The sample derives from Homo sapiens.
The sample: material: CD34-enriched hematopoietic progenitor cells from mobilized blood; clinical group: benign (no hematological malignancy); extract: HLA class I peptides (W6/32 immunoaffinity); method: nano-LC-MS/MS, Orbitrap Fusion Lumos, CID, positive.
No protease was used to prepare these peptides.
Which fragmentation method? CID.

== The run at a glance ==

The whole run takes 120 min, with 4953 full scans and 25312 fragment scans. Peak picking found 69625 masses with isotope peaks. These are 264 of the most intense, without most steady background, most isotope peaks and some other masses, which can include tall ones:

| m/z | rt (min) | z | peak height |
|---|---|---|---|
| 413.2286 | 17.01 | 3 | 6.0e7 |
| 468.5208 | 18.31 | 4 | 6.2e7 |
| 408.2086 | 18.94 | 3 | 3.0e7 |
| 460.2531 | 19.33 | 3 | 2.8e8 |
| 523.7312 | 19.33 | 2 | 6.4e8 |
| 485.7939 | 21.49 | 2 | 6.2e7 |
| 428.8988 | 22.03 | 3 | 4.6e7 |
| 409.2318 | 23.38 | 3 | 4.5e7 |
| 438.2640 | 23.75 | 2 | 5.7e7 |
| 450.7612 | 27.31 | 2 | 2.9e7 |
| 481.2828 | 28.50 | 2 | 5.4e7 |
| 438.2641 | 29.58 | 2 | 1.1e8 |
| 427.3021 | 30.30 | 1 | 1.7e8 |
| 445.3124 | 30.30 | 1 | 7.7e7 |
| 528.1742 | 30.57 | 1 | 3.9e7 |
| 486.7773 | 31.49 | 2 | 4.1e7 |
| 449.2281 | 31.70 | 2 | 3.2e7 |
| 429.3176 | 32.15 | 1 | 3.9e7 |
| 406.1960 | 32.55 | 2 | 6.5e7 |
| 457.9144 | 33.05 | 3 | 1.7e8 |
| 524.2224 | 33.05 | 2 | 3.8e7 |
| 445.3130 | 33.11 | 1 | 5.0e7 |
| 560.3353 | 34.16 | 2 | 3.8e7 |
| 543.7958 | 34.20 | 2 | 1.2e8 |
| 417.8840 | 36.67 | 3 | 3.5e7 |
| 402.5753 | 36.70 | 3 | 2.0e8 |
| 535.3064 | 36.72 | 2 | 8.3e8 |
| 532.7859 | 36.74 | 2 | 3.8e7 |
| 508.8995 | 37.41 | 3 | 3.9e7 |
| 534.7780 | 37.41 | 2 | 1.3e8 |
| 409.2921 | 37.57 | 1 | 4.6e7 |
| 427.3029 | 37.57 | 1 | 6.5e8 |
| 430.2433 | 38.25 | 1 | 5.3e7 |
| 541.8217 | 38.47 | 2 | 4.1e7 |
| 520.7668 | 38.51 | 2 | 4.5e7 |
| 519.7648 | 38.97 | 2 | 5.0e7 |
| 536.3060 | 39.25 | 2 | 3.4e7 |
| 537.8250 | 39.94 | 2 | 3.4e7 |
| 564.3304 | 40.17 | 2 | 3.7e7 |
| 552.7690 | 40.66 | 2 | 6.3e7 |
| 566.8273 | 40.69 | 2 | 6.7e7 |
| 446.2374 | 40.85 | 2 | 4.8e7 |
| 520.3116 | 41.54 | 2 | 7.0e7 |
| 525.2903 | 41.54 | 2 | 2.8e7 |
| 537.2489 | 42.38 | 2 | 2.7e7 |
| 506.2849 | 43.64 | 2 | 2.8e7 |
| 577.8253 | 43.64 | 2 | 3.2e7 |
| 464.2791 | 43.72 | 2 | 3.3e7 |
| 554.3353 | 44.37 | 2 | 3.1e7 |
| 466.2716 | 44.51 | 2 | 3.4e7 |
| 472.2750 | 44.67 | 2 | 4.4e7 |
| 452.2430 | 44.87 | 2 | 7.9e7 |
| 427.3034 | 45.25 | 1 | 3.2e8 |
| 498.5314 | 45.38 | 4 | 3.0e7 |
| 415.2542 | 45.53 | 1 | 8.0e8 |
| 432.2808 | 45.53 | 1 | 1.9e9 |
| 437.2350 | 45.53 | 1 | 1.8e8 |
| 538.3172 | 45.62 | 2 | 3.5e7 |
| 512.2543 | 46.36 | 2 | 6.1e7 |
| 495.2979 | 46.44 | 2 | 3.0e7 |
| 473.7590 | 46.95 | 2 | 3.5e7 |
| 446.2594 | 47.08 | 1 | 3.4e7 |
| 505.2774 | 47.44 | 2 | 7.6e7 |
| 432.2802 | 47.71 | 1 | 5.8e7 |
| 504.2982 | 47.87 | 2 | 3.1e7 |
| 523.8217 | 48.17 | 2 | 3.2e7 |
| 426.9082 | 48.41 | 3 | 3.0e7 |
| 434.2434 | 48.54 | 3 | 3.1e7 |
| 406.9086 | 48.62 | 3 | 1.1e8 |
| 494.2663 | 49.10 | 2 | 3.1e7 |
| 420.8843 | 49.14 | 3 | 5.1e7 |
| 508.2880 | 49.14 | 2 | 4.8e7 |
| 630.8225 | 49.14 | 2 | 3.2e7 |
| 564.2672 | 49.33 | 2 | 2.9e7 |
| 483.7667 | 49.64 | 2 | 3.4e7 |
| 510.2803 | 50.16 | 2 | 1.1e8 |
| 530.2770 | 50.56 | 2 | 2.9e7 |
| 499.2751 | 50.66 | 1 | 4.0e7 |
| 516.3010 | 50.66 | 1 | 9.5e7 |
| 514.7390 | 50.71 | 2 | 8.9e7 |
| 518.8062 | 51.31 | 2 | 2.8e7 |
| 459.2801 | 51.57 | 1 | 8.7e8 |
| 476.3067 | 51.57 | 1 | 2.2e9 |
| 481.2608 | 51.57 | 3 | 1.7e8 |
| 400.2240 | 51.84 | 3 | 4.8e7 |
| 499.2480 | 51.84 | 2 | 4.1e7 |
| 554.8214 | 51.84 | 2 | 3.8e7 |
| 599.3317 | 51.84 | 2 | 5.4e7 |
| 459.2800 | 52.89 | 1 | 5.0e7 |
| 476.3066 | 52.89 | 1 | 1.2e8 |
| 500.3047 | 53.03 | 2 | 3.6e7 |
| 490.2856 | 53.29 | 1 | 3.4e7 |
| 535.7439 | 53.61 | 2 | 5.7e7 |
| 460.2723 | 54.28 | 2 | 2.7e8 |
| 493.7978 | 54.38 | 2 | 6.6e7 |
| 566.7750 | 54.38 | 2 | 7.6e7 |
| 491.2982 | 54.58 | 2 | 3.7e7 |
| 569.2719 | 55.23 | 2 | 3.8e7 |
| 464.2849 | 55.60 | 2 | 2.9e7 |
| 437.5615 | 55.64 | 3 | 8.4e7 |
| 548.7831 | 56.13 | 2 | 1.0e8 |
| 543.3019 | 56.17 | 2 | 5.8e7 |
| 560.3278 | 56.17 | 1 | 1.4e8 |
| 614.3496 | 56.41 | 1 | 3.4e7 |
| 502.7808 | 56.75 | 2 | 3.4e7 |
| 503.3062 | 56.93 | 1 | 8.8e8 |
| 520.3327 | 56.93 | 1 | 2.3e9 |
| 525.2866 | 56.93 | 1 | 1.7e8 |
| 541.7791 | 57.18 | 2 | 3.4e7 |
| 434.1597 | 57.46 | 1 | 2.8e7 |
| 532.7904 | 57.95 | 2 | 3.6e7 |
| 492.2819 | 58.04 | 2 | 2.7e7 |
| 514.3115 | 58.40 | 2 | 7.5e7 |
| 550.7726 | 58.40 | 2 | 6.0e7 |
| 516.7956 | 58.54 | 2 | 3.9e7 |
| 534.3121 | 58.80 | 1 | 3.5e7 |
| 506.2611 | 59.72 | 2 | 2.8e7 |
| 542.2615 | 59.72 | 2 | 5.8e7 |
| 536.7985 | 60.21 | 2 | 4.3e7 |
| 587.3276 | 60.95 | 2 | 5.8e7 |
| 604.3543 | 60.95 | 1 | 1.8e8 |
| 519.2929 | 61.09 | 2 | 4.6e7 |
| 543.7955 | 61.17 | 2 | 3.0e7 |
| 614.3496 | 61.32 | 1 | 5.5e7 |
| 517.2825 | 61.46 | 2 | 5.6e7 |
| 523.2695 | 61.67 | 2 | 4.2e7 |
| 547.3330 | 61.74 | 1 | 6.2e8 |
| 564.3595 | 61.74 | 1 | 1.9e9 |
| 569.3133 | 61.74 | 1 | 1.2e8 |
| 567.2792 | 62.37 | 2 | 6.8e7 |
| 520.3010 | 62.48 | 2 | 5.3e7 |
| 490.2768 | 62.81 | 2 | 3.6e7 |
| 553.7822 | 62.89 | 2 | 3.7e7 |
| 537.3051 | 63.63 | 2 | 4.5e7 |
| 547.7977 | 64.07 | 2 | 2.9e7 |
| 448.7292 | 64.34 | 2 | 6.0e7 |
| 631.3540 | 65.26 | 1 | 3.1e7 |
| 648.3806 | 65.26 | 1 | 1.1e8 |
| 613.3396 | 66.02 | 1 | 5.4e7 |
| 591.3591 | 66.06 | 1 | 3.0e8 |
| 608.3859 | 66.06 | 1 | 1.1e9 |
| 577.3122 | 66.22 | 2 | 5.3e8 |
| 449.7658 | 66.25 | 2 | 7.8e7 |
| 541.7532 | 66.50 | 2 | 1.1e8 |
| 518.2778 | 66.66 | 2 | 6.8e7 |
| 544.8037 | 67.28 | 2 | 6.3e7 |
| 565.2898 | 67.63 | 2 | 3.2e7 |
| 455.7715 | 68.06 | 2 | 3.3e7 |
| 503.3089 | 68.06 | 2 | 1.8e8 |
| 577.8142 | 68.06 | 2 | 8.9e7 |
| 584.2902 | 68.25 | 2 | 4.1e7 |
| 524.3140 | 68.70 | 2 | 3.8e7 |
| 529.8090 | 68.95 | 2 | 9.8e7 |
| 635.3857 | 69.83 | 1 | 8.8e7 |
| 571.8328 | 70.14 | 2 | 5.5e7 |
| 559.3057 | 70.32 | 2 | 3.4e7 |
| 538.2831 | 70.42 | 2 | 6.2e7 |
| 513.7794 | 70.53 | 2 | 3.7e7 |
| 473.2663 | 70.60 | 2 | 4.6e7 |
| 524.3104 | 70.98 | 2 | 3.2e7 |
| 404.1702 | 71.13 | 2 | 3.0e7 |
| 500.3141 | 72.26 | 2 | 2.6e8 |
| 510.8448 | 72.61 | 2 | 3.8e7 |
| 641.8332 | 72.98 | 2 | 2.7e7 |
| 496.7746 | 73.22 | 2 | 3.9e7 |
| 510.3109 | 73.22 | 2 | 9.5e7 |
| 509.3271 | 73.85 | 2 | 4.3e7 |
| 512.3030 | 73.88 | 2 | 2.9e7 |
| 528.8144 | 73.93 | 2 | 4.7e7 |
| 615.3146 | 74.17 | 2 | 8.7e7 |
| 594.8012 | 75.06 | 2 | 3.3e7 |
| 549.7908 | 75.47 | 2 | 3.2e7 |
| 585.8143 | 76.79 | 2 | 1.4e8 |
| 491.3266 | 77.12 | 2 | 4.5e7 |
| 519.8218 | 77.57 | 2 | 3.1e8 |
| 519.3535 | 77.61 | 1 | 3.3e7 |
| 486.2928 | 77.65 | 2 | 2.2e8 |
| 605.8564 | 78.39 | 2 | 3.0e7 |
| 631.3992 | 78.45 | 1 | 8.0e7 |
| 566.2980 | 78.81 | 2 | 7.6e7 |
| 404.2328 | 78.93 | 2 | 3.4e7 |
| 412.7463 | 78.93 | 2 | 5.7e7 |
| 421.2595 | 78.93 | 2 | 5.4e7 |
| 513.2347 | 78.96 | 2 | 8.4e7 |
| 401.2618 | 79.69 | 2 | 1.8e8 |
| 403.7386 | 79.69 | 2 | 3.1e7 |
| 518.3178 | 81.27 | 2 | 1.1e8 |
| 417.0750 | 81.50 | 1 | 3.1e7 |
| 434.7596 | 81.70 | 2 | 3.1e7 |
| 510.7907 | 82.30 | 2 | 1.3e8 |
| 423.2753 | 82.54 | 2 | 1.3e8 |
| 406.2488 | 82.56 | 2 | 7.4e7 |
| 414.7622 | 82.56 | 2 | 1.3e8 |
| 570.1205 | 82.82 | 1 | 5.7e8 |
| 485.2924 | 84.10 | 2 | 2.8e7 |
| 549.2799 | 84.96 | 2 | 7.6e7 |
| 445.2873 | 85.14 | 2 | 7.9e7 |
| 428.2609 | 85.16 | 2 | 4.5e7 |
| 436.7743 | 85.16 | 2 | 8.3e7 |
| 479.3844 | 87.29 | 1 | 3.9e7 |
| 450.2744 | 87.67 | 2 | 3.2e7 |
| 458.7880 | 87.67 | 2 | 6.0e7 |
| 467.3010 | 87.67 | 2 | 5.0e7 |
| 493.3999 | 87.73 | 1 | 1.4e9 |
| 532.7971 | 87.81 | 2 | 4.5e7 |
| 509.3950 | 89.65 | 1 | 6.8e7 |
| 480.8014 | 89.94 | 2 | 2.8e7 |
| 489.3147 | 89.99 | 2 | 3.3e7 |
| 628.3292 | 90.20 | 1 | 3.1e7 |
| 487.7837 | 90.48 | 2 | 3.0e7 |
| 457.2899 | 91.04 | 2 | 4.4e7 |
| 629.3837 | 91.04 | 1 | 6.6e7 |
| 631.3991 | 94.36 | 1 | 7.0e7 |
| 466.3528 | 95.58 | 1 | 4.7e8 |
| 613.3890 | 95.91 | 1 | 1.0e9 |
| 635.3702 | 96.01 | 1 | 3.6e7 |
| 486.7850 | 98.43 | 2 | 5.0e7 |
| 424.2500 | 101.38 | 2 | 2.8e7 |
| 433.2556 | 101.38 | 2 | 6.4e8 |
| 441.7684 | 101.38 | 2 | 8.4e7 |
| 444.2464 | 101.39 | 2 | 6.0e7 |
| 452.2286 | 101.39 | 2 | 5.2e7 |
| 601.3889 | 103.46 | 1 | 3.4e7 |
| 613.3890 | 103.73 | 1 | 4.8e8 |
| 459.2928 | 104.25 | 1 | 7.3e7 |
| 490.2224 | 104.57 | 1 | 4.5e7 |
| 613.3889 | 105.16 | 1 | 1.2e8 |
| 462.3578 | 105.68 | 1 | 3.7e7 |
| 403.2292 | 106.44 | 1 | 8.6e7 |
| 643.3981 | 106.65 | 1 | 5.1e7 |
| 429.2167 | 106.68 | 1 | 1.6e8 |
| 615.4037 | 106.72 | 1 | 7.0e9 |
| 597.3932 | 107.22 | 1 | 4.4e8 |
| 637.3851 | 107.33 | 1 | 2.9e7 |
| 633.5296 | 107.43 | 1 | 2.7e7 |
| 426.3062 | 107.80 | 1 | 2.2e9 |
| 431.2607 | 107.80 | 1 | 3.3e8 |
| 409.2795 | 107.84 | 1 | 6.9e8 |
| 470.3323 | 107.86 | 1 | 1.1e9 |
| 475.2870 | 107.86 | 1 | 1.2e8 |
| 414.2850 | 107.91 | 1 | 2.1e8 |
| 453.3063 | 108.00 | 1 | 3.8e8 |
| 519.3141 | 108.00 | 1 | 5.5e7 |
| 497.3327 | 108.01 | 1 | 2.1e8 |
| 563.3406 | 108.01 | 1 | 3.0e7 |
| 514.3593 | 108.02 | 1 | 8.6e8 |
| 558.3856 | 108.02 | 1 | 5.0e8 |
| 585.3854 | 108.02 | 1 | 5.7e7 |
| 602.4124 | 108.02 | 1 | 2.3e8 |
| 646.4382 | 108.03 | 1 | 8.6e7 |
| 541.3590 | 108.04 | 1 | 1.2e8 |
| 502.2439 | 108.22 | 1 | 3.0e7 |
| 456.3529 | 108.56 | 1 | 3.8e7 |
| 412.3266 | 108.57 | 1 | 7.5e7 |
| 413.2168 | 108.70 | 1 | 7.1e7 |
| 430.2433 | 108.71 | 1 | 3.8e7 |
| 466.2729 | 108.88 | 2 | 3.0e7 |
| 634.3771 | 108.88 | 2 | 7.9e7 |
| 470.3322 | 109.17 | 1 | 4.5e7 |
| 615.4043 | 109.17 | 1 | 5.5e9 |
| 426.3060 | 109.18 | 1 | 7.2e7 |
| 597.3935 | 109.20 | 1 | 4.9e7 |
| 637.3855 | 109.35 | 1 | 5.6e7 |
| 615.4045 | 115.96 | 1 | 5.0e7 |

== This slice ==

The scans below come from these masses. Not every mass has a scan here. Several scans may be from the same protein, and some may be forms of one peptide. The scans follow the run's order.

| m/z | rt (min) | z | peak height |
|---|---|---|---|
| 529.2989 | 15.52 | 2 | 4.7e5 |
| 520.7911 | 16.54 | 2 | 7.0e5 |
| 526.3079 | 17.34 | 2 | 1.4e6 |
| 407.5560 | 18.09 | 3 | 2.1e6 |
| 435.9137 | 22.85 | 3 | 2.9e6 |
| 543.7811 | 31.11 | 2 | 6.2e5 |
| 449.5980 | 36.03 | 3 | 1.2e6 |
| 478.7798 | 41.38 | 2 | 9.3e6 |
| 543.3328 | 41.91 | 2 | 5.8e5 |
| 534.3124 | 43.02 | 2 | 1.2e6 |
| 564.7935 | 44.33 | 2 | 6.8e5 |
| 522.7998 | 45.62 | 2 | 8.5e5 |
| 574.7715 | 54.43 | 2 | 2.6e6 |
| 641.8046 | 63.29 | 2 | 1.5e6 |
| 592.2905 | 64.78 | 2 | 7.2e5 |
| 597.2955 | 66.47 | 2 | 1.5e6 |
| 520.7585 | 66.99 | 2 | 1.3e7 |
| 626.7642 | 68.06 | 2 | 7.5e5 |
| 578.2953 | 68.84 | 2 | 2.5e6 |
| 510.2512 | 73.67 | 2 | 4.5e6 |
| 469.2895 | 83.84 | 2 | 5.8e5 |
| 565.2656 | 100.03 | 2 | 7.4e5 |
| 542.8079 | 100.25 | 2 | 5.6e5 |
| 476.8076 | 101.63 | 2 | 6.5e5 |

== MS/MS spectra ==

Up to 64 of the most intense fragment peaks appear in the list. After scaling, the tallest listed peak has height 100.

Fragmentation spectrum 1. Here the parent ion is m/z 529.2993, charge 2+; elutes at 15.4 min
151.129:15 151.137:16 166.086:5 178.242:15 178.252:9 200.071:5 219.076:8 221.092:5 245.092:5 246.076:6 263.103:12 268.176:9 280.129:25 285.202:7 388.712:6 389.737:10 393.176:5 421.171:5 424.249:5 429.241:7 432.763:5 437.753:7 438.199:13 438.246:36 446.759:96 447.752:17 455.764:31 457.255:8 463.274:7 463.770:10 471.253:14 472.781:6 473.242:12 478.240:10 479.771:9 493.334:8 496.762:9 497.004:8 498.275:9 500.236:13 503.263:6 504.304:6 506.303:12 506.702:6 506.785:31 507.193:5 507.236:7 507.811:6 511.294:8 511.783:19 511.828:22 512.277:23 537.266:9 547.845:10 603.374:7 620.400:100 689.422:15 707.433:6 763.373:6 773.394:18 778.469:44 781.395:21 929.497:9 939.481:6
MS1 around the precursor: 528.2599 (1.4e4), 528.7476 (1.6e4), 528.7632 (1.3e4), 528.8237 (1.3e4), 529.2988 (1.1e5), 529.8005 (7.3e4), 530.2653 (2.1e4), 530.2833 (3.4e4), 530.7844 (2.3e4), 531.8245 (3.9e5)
Peptide call: KRHVVSANF [almost certain]
Protein: XIAP-associated factor 1 (XAF1, Q6GPH4)
Fragment ions: b5 at 620.400, b8^2 at 446.759, b7 at 778.469, b8-17^2 at 438.246, y2 at 280.129, y7 at 773.394, b6-18 at 689.422, y4 at 438.199, y2-17 at 263.103, b7^2 at 389.737, y5 at 537.266, y8 at 929.497, b2-17 at 268.176, b5-17 at 603.374, b8-18^2 at 437.753, b2 at 285.202, b6 at 707.433, b4-17 at 504.304, y1 at 166.086, y4-17 at 421.171

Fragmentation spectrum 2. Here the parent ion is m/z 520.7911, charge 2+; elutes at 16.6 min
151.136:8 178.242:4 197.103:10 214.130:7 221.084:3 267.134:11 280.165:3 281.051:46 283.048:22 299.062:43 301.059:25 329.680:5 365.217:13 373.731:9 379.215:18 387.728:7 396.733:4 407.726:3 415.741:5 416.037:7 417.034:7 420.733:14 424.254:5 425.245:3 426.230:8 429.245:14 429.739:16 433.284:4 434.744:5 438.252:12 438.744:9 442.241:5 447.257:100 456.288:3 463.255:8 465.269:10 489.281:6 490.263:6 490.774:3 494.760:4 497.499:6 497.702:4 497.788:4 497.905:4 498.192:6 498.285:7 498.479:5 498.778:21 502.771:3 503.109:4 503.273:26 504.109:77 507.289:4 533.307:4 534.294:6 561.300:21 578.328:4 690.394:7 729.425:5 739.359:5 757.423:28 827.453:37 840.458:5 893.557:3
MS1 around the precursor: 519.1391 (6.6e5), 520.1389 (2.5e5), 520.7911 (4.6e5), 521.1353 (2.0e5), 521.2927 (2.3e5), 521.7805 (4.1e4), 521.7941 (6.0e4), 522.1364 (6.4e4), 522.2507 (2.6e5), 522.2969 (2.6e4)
Peptide call: GRHRAPVTF [almost certain]
Protein: E3 ubiquitin-protein ligase RLIM (RLIM, Q9NVW2)
Fragment ions: y7 at 827.453, b7-17 at 757.423, b5-17 at 561.300, b7-17^2 at 379.215, b8-17^2 at 429.739, b8-18^2 at 429.245, b8^2 at 438.252, y2 at 267.134, b2-17 at 197.103, y4 at 463.255, b7^2 at 387.728, b2 at 214.130, y6 at 690.394, b4-17 at 490.263, b4-18 at 489.281, y5 at 534.294, b6-17^2 at 329.680, b4 at 507.289, b5 at 578.328

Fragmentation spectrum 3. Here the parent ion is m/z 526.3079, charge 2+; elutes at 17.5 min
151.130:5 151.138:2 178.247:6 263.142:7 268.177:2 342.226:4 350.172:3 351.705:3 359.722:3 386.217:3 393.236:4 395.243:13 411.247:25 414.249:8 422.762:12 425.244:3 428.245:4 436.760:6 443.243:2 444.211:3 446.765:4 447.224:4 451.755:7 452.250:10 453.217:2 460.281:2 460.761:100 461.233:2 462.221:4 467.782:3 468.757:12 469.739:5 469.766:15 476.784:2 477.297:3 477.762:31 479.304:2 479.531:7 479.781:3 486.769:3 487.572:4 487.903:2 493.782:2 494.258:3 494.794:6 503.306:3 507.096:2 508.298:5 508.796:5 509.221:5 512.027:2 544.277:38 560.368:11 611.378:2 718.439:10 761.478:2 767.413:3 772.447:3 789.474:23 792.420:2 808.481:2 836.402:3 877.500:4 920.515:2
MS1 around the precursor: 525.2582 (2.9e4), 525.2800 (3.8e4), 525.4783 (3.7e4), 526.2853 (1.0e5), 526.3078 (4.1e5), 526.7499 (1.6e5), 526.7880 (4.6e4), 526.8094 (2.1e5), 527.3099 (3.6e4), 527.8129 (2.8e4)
Peptide call: KRFKSAAML [almost certain]
Protein: Sterol O-acyltransferase 1 (SOAT1, P35610)
Fragment ions: b8^2 at 460.761, b7 at 789.474, b7^2 at 395.243, b4 at 560.368, b6 at 718.439, b8-17^2 at 452.250, b8-18^2 at 451.755, y2 at 263.142, y7 at 767.413, b7-17 at 772.447, b6^2 at 359.722, b2-17 at 268.177, b8 at 920.515, a7 at 761.478

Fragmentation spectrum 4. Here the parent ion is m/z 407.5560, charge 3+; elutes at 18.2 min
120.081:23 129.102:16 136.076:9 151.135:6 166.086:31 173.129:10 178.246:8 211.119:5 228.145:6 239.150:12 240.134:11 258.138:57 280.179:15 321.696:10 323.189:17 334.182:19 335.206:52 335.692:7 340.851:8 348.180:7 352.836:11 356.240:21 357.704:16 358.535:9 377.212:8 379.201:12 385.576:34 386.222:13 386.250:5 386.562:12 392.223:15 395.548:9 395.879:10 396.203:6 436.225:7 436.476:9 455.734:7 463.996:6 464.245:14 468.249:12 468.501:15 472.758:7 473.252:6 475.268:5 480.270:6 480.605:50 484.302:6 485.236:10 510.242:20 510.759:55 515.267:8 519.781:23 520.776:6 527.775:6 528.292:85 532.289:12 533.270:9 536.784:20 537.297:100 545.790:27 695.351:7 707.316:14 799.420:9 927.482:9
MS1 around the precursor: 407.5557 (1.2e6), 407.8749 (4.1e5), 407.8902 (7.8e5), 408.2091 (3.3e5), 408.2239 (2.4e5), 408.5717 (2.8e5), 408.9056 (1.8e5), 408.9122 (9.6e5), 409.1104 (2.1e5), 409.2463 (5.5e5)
Peptide call: ARKQWEQKF [almost certain]
Protein: Nuclear receptor corepressor 2 (NCOR2, Q9Y618)
Fragment ions: b8^2 at 528.292, y1 at 166.086, Imm-F at 120.081, b8-17^2 at 519.781, b3 at 356.240, b7^2 at 464.245, y4-18 at 533.270, b6 at 799.420, b7 at 927.482, b5^2 at 335.692, b7-17^2 at 455.734, b4 at 484.302, b2 at 228.145, b2-17 at 211.119

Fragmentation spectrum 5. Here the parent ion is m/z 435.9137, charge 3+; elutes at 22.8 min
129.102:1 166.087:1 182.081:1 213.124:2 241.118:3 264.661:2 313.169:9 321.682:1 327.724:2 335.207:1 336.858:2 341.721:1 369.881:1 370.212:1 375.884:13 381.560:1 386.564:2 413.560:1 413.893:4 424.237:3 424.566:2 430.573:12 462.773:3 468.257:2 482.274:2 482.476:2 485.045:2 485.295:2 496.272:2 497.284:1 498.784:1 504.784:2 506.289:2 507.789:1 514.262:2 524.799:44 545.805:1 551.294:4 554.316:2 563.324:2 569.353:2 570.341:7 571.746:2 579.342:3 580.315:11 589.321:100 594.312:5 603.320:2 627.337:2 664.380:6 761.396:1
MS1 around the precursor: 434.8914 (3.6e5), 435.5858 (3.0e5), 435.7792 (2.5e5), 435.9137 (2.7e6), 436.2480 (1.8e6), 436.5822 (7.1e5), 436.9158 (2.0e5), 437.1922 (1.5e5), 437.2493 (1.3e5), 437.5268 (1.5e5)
Peptide call: KEIRDINRVY [almost certain]
Protein: Annexin A1 (ANXA1, P04083)
Fragment ions: y9^2 at 589.321, y8^2 at 524.799, y9-18^2 at 580.315, b5-17^2 at 313.169, y5 at 664.380, y4 at 551.294, b2-17 at 241.118, b8-17^2 at 504.784, b9-17^2 at 554.316, internal EIRD at 514.262, y7^2 at 468.257, b5^2 at 321.682, y1 at 182.081, y6-18 at 761.396

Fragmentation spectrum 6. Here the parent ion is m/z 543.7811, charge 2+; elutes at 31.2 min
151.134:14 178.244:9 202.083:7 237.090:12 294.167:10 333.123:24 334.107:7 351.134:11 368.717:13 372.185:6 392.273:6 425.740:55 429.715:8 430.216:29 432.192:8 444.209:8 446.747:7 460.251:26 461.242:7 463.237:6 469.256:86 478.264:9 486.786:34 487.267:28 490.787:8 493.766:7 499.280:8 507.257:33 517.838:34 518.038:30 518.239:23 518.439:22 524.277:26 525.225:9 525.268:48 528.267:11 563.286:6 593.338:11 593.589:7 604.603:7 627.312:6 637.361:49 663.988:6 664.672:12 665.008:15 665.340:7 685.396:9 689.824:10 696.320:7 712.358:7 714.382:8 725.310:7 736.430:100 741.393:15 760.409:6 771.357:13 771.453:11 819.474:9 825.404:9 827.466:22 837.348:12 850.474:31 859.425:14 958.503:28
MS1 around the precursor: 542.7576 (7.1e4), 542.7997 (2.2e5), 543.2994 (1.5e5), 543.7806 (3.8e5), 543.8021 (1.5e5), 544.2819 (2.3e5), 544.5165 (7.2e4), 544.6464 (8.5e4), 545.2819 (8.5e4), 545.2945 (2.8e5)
Peptide call: HRVMLVNSM [almost certain]
Protein: Vinculin (VCL, P18206)
Fragment ions: b6 at 736.430, b8^2 at 469.256, b7^2 at 425.740, b5 at 637.361, b7 at 850.474, b8-18^2 at 460.251, b4 at 524.277, y3-18 at 333.123, b6^2 at 368.717, y2 at 237.090, y3 at 351.134, b2 at 294.167, y4-18 at 432.192, y3-17 at 334.107, internal NS at 202.083, y5 at 563.286

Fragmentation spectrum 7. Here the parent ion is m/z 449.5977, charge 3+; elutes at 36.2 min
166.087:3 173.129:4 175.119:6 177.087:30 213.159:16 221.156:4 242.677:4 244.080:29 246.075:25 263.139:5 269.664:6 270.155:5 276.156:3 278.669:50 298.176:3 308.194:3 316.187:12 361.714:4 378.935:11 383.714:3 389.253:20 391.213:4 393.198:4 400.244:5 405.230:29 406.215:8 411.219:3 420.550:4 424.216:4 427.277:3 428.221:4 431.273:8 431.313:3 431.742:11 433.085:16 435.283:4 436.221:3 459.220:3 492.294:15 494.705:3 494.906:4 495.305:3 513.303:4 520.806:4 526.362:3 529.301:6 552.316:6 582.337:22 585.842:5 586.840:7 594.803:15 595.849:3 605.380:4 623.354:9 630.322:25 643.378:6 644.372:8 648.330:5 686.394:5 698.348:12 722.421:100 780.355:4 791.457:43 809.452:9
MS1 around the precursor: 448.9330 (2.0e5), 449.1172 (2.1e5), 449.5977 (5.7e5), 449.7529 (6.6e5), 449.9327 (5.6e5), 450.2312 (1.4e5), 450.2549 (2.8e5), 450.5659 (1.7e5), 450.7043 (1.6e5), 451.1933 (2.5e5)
Peptide call: RRKDWIGIFR [almost certain]
Protein: Calcium-binding and coiled-coil domain-containing protein 2 (CALCOCO2, Q13137)
Fragment ions: b4^2 at 278.669, y6 at 791.457, y4 at 492.294, b9^2 at 586.840, b4-18^2 at 269.664, y1 at 175.119, b4-17^2 at 270.155, b3^2 at 221.156, b8^2 at 513.303, y5 at 605.380, y9^2 at 595.849

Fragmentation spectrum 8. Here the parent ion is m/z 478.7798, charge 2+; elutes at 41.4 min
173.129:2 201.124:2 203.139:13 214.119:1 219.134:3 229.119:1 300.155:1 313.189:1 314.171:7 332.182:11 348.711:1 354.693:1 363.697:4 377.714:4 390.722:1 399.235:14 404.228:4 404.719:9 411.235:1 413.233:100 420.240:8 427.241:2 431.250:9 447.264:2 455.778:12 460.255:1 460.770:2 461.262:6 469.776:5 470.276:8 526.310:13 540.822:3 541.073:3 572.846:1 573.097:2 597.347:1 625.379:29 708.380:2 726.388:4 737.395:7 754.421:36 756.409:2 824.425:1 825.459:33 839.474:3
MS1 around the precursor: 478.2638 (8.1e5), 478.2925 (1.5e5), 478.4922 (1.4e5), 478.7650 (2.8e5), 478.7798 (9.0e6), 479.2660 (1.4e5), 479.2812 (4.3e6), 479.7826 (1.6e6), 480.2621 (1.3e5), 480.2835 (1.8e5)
Peptide call: GRVNVVEAL [almost certain]
Protein: LIX1-like protein (LIX1L, Q8IVB5)
Fragment ions: b8^2 at 413.233, b7 at 754.421, b8 at 825.459, b6 at 625.379, b5 at 526.310, y2 at 203.139, y3 at 332.182, b8-17^2 at 404.719, y4 at 431.250, b7-17 at 737.395, y3-18 at 314.171, p-18^2 at 469.776, b7^2 at 377.714, b8-18^2 at 404.228, internal VE-28 at 201.124, b4 at 427.241, internal VE at 229.119, internal VEA at 300.155, internal VN at 214.119, internal VNV at 313.189

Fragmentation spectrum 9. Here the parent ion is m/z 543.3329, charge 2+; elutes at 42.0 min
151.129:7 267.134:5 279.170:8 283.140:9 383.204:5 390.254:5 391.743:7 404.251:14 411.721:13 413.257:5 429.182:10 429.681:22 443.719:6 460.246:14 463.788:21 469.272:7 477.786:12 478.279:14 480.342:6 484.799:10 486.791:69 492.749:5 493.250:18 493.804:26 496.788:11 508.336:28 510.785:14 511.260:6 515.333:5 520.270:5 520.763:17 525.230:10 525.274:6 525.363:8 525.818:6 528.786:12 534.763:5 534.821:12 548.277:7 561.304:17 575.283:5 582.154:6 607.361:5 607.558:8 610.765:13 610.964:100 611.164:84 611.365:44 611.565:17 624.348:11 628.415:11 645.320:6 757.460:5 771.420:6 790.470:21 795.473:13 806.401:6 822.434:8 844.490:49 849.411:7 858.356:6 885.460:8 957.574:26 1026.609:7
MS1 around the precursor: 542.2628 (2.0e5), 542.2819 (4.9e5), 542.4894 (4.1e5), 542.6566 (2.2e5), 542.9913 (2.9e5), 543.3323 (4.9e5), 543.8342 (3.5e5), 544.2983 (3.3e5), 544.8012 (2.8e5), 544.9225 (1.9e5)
Peptide call: RRIVPGQFL [highly likely]
Protein: Splicing factor 3B subunit 3 (SF3B3, Q15393)
Fragment ions: b4-17 at 508.336, b7-17 at 790.470, y5 at 561.304, b7^2 at 404.251, b8^2 at 477.786, p-17^2 at 534.821, b4 at 525.363, y2 at 279.170, b8-17^2 at 469.272

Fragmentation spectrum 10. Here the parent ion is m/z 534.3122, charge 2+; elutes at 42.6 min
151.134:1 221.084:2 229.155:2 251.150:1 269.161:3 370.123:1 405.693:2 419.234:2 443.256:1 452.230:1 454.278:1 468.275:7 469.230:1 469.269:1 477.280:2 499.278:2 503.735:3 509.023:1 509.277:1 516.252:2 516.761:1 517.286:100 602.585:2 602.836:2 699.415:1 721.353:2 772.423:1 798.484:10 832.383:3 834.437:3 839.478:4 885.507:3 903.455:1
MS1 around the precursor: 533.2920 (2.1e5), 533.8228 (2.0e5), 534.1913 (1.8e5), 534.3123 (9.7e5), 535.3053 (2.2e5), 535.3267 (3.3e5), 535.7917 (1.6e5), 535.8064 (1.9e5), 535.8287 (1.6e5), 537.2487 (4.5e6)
Peptide call: unidentified

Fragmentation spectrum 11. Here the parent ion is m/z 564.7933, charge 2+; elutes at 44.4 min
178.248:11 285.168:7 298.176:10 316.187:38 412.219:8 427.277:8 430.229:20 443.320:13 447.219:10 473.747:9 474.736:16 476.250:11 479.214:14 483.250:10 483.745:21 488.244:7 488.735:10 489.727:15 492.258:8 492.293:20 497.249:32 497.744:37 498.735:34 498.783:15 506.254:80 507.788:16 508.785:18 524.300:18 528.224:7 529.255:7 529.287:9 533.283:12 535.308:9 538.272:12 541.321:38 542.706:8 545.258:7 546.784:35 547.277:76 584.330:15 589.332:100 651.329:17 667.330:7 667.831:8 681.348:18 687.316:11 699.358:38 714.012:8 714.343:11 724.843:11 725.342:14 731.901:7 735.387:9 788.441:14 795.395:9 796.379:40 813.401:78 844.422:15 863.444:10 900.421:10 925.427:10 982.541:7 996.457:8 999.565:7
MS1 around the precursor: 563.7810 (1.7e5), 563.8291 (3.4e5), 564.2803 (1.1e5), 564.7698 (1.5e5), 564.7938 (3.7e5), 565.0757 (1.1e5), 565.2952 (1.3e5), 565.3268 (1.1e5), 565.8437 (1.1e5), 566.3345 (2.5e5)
Peptide call: QRWIDNPTV [almost certain]
Protein: Vinculin (VCL, P18206)
Fragment ions: b8^2 at 506.254, b6 at 813.401, b6-17 at 796.379, y3 at 316.187, b5 at 699.358, b8-17^2 at 497.744, b8-18^2 at 497.249, y4 at 430.229, b5-18 at 681.348, b4 at 584.330, y7 at 844.422, y3-18 at 298.176, b7-17^2 at 447.219, b6-18 at 795.395, y4-18 at 412.219, b2 at 285.168, y5 at 545.258

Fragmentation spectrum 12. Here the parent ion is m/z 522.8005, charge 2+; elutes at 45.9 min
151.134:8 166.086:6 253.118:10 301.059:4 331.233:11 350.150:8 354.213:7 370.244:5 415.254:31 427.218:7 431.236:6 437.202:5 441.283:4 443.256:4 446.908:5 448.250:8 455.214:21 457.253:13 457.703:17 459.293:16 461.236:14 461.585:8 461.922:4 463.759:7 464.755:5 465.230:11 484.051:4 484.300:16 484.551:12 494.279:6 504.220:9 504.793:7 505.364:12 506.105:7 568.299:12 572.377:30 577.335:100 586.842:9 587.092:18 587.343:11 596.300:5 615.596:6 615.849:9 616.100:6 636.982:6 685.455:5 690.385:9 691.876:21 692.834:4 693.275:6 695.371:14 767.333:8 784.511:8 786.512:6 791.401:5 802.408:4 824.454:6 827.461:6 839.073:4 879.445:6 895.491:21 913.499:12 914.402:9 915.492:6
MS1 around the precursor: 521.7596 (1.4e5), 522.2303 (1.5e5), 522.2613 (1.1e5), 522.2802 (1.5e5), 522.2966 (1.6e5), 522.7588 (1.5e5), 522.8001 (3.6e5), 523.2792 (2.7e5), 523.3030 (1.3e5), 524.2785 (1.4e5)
Peptide call: EETIIQKAI [almost certain]
Protein: Golgi-specific brefeldin A-resistance guanine nucleotide exchange factor 1 (GBF1, Q92538)
Fragment ions: y5 at 572.377, b8-18 at 895.491, b4-18 at 455.214, y4 at 459.293, b8^2 at 457.253, b8 at 913.499, b5-18 at 568.299, y3 at 331.233, b8-18^2 at 448.250, y7 at 786.512, b7-18 at 824.454, internal IQK at 370.244, y6 at 685.455, y4-18 at 441.283

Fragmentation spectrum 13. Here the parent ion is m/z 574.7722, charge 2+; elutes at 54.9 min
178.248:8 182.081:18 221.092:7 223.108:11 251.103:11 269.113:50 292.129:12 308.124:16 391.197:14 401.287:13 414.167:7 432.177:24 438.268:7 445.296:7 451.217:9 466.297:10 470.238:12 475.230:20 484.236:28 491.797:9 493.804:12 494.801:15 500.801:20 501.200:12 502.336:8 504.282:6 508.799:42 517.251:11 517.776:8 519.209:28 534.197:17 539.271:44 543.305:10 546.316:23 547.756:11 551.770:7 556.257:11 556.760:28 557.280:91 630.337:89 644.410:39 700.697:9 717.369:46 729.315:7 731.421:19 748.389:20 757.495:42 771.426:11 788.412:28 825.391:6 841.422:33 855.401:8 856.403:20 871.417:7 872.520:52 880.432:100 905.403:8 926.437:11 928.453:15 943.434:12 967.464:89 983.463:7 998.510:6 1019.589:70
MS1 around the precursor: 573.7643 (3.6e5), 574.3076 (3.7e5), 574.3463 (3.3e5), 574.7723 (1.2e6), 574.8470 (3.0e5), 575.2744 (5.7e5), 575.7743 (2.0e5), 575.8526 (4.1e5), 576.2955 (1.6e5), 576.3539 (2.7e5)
Peptide call: SRSWLSYSY [almost certain]
Protein: Splicing factor 3B subunit 3 (SF3B3, Q15393)
Fragment ions: b7 at 880.432, b5 at 630.337, b8 at 967.464, y2 at 269.113, b6 at 717.369, y4 at 519.209, b8^2 at 484.236, y3 at 432.177, b8-18^2 at 475.230, y1 at 182.081, y4-18 at 501.200, b4 at 517.251, y2-18 at 251.103, internal RSWL at 543.305, internal LSYS at 451.217, y7 at 905.403, y3-18 at 414.167

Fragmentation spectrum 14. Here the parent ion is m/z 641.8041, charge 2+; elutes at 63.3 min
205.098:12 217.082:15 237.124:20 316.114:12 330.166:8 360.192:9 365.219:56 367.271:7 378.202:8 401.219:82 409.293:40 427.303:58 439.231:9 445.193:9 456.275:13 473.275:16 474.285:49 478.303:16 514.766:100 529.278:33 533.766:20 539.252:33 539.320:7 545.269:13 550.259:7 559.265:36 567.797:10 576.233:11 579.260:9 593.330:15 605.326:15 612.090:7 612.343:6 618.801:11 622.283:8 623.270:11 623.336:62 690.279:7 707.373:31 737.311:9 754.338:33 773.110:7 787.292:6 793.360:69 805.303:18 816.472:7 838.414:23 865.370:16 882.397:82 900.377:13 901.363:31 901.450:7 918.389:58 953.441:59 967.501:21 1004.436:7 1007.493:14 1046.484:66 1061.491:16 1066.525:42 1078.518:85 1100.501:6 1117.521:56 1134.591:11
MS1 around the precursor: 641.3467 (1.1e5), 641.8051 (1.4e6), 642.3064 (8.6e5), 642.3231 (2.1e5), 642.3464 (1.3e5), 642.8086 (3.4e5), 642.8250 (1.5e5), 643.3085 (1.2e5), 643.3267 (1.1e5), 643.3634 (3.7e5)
Peptide call: SEIDMNDIKAF [almost certain]
Protein: Annexin A1 (ANXA1, P04083)
Fragment ions: b9 at 1046.484, y8 at 953.441, b8 at 918.389, b10 at 1117.521, y3 at 365.219, y9 at 1066.525, b10^2 at 559.265, b8-17 at 901.363, y6 at 707.373, y7 at 838.414, y2 at 237.124, y9^2 at 533.766, b7 at 805.303, y4 at 478.303, b2 at 217.082, y5 at 593.330, b8-18 at 900.377, b5 at 576.233, b4 at 445.193, b3 at 330.166, b6 at 690.279, b10-18^2 at 550.259, b10-17 at 1100.501, b7-18 at 787.292
Probable second peptide in the scan: AEDPNLNQPVW, charge 2, m/z 641.81; its peaks: y1 at 205.098, b3 at 316.114, y3 at 401.219, y4 at 529.278, b7 at 754.338, b8 at 882.397, y8 at 967.501, b10 at 1078.518

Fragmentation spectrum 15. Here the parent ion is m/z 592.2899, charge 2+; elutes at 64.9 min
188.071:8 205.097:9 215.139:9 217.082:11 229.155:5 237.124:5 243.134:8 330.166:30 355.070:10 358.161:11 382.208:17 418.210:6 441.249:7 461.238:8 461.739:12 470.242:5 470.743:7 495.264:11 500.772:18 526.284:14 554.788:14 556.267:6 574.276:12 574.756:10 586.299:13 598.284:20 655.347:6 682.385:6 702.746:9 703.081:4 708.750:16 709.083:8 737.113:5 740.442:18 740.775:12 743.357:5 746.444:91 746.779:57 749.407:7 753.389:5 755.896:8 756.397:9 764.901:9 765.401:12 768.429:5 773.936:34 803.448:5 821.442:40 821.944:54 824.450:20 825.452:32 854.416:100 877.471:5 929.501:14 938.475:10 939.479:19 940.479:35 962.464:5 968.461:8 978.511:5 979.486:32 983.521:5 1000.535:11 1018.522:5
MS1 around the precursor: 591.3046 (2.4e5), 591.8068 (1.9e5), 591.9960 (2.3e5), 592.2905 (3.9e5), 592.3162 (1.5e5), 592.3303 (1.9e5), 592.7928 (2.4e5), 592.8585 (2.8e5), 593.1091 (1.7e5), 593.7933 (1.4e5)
Peptide call: SELPGNPNAVW [highly likely]
Protein: Splicing factor 3B subunit 3 (SF3B3, Q15393)
Fragment ions: y8 at 854.416, b10 at 979.486, b3 at 330.166, b6 at 598.284, internal LPGN at 382.208, y5 at 586.299, b2 at 217.082, y1 at 205.097, b10-17 at 962.464

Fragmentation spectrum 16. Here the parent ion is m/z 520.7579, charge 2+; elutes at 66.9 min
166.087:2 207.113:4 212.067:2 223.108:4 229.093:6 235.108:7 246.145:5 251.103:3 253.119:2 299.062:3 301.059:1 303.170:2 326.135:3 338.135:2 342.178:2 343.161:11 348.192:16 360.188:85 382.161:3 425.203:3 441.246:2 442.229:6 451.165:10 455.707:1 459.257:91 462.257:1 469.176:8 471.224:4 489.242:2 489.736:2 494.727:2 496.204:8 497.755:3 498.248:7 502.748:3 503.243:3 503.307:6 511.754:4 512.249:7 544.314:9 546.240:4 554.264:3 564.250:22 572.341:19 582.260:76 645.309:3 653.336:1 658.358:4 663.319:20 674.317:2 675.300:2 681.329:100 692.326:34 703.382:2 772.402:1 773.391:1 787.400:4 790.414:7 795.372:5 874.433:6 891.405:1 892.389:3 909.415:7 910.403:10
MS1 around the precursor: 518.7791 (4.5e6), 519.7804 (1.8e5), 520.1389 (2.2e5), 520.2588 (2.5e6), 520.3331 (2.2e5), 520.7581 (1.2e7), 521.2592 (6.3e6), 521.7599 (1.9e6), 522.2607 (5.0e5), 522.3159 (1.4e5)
Peptide call: SYSMIVNNL [almost certain]
Protein: Calcyclin-binding protein (CACYBP, Q9HB71)
Fragment ions: b6 at 681.329, y4 at 459.257, y3 at 360.188, b5 at 582.260, b5-18 at 564.250, b6-18 at 663.319, y5 at 572.341, y3-17 at 343.161, b4-18 at 451.165, b4 at 469.176, y7 at 790.414, b8 at 909.415, p-17^2 at 512.249, internal NN at 229.093, y4-17 at 442.229, b7 at 795.372, y2 at 246.145, a2 at 223.108, p-18^2 at 511.754, a5 at 554.264, b2 at 251.103, b8-17 at 892.389, y3-18 at 342.178, b3 at 338.135, y4-18 at 441.246, y6 at 703.382, y7-17 at 773.391, b8-18 at 891.405, a6 at 653.336, y7-18 at 772.402
Probable second peptide in the scan: AYLPVNESF, charge 2, m/z 520.26; its peaks: y1 at 166.087, b2 at 235.108, y2 at 253.119, b3 at 348.192, y3 at 382.161, y4 at 496.204, b5 at 544.314, b6 at 658.358, y6 at 692.326, b7 at 787.400, b8 at 874.433

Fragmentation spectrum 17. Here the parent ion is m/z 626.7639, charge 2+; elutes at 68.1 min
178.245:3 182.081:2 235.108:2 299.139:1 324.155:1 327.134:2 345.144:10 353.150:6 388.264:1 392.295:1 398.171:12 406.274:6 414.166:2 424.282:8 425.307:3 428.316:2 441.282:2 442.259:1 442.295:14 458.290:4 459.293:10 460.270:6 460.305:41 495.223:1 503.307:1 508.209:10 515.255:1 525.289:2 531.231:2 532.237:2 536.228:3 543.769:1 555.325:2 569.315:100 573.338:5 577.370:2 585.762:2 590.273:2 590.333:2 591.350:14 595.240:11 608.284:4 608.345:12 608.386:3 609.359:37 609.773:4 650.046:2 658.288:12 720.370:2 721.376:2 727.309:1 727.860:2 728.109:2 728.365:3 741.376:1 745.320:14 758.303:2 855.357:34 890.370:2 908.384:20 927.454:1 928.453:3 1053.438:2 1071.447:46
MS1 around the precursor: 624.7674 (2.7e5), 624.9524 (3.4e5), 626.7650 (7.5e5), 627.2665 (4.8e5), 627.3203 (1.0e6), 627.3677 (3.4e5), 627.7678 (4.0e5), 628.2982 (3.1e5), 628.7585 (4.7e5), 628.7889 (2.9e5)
Peptide call: YAYPYSYYY [almost certain]
Protein: Leukocyte receptor cluster member 8 (LENG8, Q96PV6)
Fragment ions: b8 at 1071.447, y6 at 855.357, b7 at 908.384, b6 at 745.320, b5 at 658.288, b3 at 398.171, y4 at 595.240, y3 at 508.209, y2 at 345.144, y2-18 at 327.134, y5 at 758.303, b8-18 at 1053.438, b7-18 at 890.370, b2 at 235.108, internal YSY at 414.166, y1 at 182.081, b4 at 495.223, b6-18 at 727.309
Probable second peptide in the scan: NRMEPLWTGF, charge 2, m/z 625.80; its peaks: y3 at 324.155, y6 at 720.370, b6 at 741.376, b7 at 927.454

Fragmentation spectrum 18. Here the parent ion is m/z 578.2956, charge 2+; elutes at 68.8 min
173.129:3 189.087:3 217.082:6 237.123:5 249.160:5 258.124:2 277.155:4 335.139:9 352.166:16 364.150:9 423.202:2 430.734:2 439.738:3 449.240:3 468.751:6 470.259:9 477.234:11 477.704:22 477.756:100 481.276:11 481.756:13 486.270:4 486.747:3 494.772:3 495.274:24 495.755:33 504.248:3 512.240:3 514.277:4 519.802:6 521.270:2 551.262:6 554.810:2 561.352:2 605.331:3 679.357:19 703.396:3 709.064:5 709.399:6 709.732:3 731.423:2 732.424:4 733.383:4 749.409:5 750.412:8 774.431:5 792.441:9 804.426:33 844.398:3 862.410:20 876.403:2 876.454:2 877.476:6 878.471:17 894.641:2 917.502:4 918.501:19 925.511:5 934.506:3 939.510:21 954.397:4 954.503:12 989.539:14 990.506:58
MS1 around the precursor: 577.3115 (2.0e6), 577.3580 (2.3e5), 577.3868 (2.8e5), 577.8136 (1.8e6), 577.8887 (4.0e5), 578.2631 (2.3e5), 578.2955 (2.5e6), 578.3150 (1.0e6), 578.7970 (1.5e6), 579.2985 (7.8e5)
Peptide call: SEFLKQAWF [almost certain]
Protein: Annexin A1 (ANXA1, P04083)
Fragment ions: b8 at 990.506, b7 at 804.426, b8^2 at 495.755, y7 at 939.510, y5 at 679.357, y2 at 352.166, b4 at 477.234, y6 at 792.441, b3 at 364.150, y7^2 at 470.259, y4 at 551.262, b2 at 217.082, internal KQAW at 514.277, b6 at 733.383, b5 at 605.331, b8-18^2 at 486.747, a4 at 449.240, a2 at 189.087, y3 at 423.202

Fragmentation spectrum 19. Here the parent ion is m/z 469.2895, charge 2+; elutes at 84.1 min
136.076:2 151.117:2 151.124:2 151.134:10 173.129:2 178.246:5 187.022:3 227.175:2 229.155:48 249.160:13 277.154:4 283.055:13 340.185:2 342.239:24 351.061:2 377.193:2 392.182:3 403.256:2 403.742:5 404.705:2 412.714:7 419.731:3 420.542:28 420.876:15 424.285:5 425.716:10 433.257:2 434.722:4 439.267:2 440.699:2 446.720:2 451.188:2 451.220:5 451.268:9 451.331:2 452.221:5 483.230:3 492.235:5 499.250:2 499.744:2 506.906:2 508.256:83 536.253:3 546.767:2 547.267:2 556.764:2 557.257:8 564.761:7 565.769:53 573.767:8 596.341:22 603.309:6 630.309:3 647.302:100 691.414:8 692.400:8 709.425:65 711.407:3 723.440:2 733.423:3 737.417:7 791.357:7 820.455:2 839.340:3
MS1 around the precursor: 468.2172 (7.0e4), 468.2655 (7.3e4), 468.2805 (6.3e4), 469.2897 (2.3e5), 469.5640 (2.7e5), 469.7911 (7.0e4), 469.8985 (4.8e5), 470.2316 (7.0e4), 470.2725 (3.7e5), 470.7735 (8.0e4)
Peptide call: LLSGAPGLPL [more likely than not]; TLGPNLLPI [less likely]
The fragments do not clearly separate these candidates.
Protein: LIX1-like protein (LIX1L, Q8IVB5), if the peptide is right
Fragment ions (first sequence): b8 at 709.425, y2 at 229.155, y3 at 342.239, b7 at 596.341, b8-18 at 691.414, y8 at 711.407, b2 at 227.175

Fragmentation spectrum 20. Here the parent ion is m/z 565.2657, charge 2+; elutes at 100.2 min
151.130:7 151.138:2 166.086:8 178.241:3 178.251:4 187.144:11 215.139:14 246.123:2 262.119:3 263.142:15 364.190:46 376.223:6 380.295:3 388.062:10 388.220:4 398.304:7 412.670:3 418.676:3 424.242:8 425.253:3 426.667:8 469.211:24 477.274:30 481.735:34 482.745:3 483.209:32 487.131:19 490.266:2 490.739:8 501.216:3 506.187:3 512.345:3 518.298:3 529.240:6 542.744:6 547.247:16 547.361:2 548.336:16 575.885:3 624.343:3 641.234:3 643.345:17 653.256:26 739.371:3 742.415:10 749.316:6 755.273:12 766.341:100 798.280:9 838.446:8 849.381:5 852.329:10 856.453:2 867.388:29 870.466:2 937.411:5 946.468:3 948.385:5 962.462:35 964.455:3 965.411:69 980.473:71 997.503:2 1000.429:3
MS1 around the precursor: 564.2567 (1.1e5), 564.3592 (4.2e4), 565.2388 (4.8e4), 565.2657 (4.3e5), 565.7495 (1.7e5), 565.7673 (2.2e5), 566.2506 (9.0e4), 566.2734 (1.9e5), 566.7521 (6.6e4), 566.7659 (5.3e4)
Peptide call: NFEDFLTIM [almost certain]
Protein: Calcineurin B homologous protein 3 (TESC, Q96BS2)
Fragment ions: b6 at 766.341, b8 at 980.473, y3 at 364.190, b8-18 at 962.462, y4 at 477.274, b7 at 867.388, b5 at 653.256, y2 at 263.142, internal LT at 215.139, internal LT-28 at 187.144, b6-17 at 749.316, b7-18 at 849.381, b4 at 506.187, y5 at 624.343, y6 at 739.371, b2 at 262.119

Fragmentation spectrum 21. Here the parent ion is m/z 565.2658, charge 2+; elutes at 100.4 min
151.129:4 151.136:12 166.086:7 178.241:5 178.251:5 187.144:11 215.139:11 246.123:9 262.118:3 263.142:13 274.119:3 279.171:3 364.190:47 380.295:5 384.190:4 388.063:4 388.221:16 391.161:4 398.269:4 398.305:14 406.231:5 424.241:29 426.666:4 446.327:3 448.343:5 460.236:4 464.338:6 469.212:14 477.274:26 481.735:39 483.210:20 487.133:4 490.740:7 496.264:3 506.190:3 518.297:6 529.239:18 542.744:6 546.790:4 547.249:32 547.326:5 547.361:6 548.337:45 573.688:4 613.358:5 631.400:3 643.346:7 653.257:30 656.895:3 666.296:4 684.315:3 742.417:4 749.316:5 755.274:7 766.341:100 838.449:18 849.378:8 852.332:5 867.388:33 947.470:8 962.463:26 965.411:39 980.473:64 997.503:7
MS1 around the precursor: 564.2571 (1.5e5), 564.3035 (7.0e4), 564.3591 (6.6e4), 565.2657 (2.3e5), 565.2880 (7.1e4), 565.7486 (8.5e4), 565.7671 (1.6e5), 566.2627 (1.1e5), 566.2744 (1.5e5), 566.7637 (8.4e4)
Same precursor as scan 20 and at about the same time. The peaks in common include that scan's b4, b5, b6, b7, b8, y2, y3 and y4.
Peptide call: NFEDFLTIM [almost certain]
Protein: Calcineurin B homologous protein 3 (TESC, Q96BS2)
Fragment ions: b6 at 766.341, b8 at 980.473, y3 at 364.190, b7 at 867.388, b5 at 653.257, y4 at 477.274, b8-18 at 962.463, y2 at 263.142, internal LT at 215.139, internal LT-28 at 187.144, b7-18 at 849.378, b6-17 at 749.316, b3 at 391.161, b2 at 262.118, b4 at 506.190

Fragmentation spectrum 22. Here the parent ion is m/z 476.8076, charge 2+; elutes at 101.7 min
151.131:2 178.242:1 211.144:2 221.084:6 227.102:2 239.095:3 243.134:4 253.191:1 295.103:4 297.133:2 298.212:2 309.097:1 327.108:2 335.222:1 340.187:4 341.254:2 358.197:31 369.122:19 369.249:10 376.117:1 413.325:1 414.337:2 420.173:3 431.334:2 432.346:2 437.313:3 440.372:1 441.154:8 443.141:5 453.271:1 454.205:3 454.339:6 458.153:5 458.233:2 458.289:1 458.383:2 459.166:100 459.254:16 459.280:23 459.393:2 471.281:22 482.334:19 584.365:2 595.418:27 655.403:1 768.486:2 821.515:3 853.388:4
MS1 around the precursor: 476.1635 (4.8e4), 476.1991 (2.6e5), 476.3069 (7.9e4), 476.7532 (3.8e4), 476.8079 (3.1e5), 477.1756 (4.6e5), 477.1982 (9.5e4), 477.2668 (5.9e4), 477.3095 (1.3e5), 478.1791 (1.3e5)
Peptide call: ALLALLPEL [almost certain]
Protein: Ribosome-binding protein 1 (RRBP1, Q9P2E9)
Fragment ions: y3 at 358.197, b6 at 595.418, y4 at 471.281, b5 at 482.334, b4 at 369.249, a5 at 454.339, y2-18 at 243.134, y3-18 at 340.187, b8 at 821.515, b3 at 298.212, a4 at 341.254, y5 at 584.365, y7 at 768.486, y6 at 655.403, y4-18 at 453.271

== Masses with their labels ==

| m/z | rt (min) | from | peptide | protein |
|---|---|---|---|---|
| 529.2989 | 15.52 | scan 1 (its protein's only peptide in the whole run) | KRHVVSANF | XAF1 (rests on one peptide) |
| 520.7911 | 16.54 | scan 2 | GRHRAPVTF | RLIM |
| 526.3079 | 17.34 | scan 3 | KRFKSAAML | SOAT1 |
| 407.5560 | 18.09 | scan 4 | ARKQWEQKF | NCOR2 |
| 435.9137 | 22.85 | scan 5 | KEIRDINRVY | ANXA1 |
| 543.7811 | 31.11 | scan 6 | HRVMLVNSM | VCL |
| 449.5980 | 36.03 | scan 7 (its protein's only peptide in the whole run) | RRKDWIGIFR | CALCOCO2 (rests on one peptide) |
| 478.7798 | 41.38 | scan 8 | GRVNVVEAL | LIX1L |
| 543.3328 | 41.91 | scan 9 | RRIVPGQFL | SF3B3 |
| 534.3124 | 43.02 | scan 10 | unknown | - |
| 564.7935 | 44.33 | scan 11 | QRWIDNPTV | VCL |
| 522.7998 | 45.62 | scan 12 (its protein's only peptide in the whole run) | EETIIQKAI | GBF1 (rests on one peptide) |
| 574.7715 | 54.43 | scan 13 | SRSWLSYSY | SF3B3 |
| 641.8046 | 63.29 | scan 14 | SEIDMNDIKAF | ANXA1 |
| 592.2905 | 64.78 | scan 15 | SELPGNPNAVW | SF3B3 |
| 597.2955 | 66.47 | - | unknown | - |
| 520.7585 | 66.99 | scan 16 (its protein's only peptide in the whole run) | SYSMIVNNL | CACYBP (rests on one peptide) |
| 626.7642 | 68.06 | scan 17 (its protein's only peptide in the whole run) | YAYPYSYYY | LENG8 (rests on one peptide) |
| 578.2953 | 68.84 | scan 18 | SEFLKQAWF | ANXA1 |
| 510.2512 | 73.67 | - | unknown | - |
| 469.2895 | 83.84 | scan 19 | LLSGAPGLPL (uncertain) | LIX1L, if the peptide is right |
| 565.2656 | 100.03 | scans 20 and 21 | NFEDFLTIM | TESC |
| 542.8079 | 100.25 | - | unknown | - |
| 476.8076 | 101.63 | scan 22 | ALLALLPEL | RRBP1 |

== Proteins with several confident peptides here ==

- Scans 5, 14 and 18: 3 peptides of Annexin A1 (ANXA1, P04083). These scans cover residues 5-13, 147-156 and 304-314 of its 346 residues.
- Scans 6 and 11: 2 peptides of Vinculin (VCL, P18206). These scans cover residues 187-195 and 501-509 of its 1134 residues.
- Scans 9, 13 and 15: 3 peptides of Splicing factor 3B subunit 3 (SF3B3, Q15393). These scans cover residues 113-121, 450-460 and 717-725 of its 1217 residues.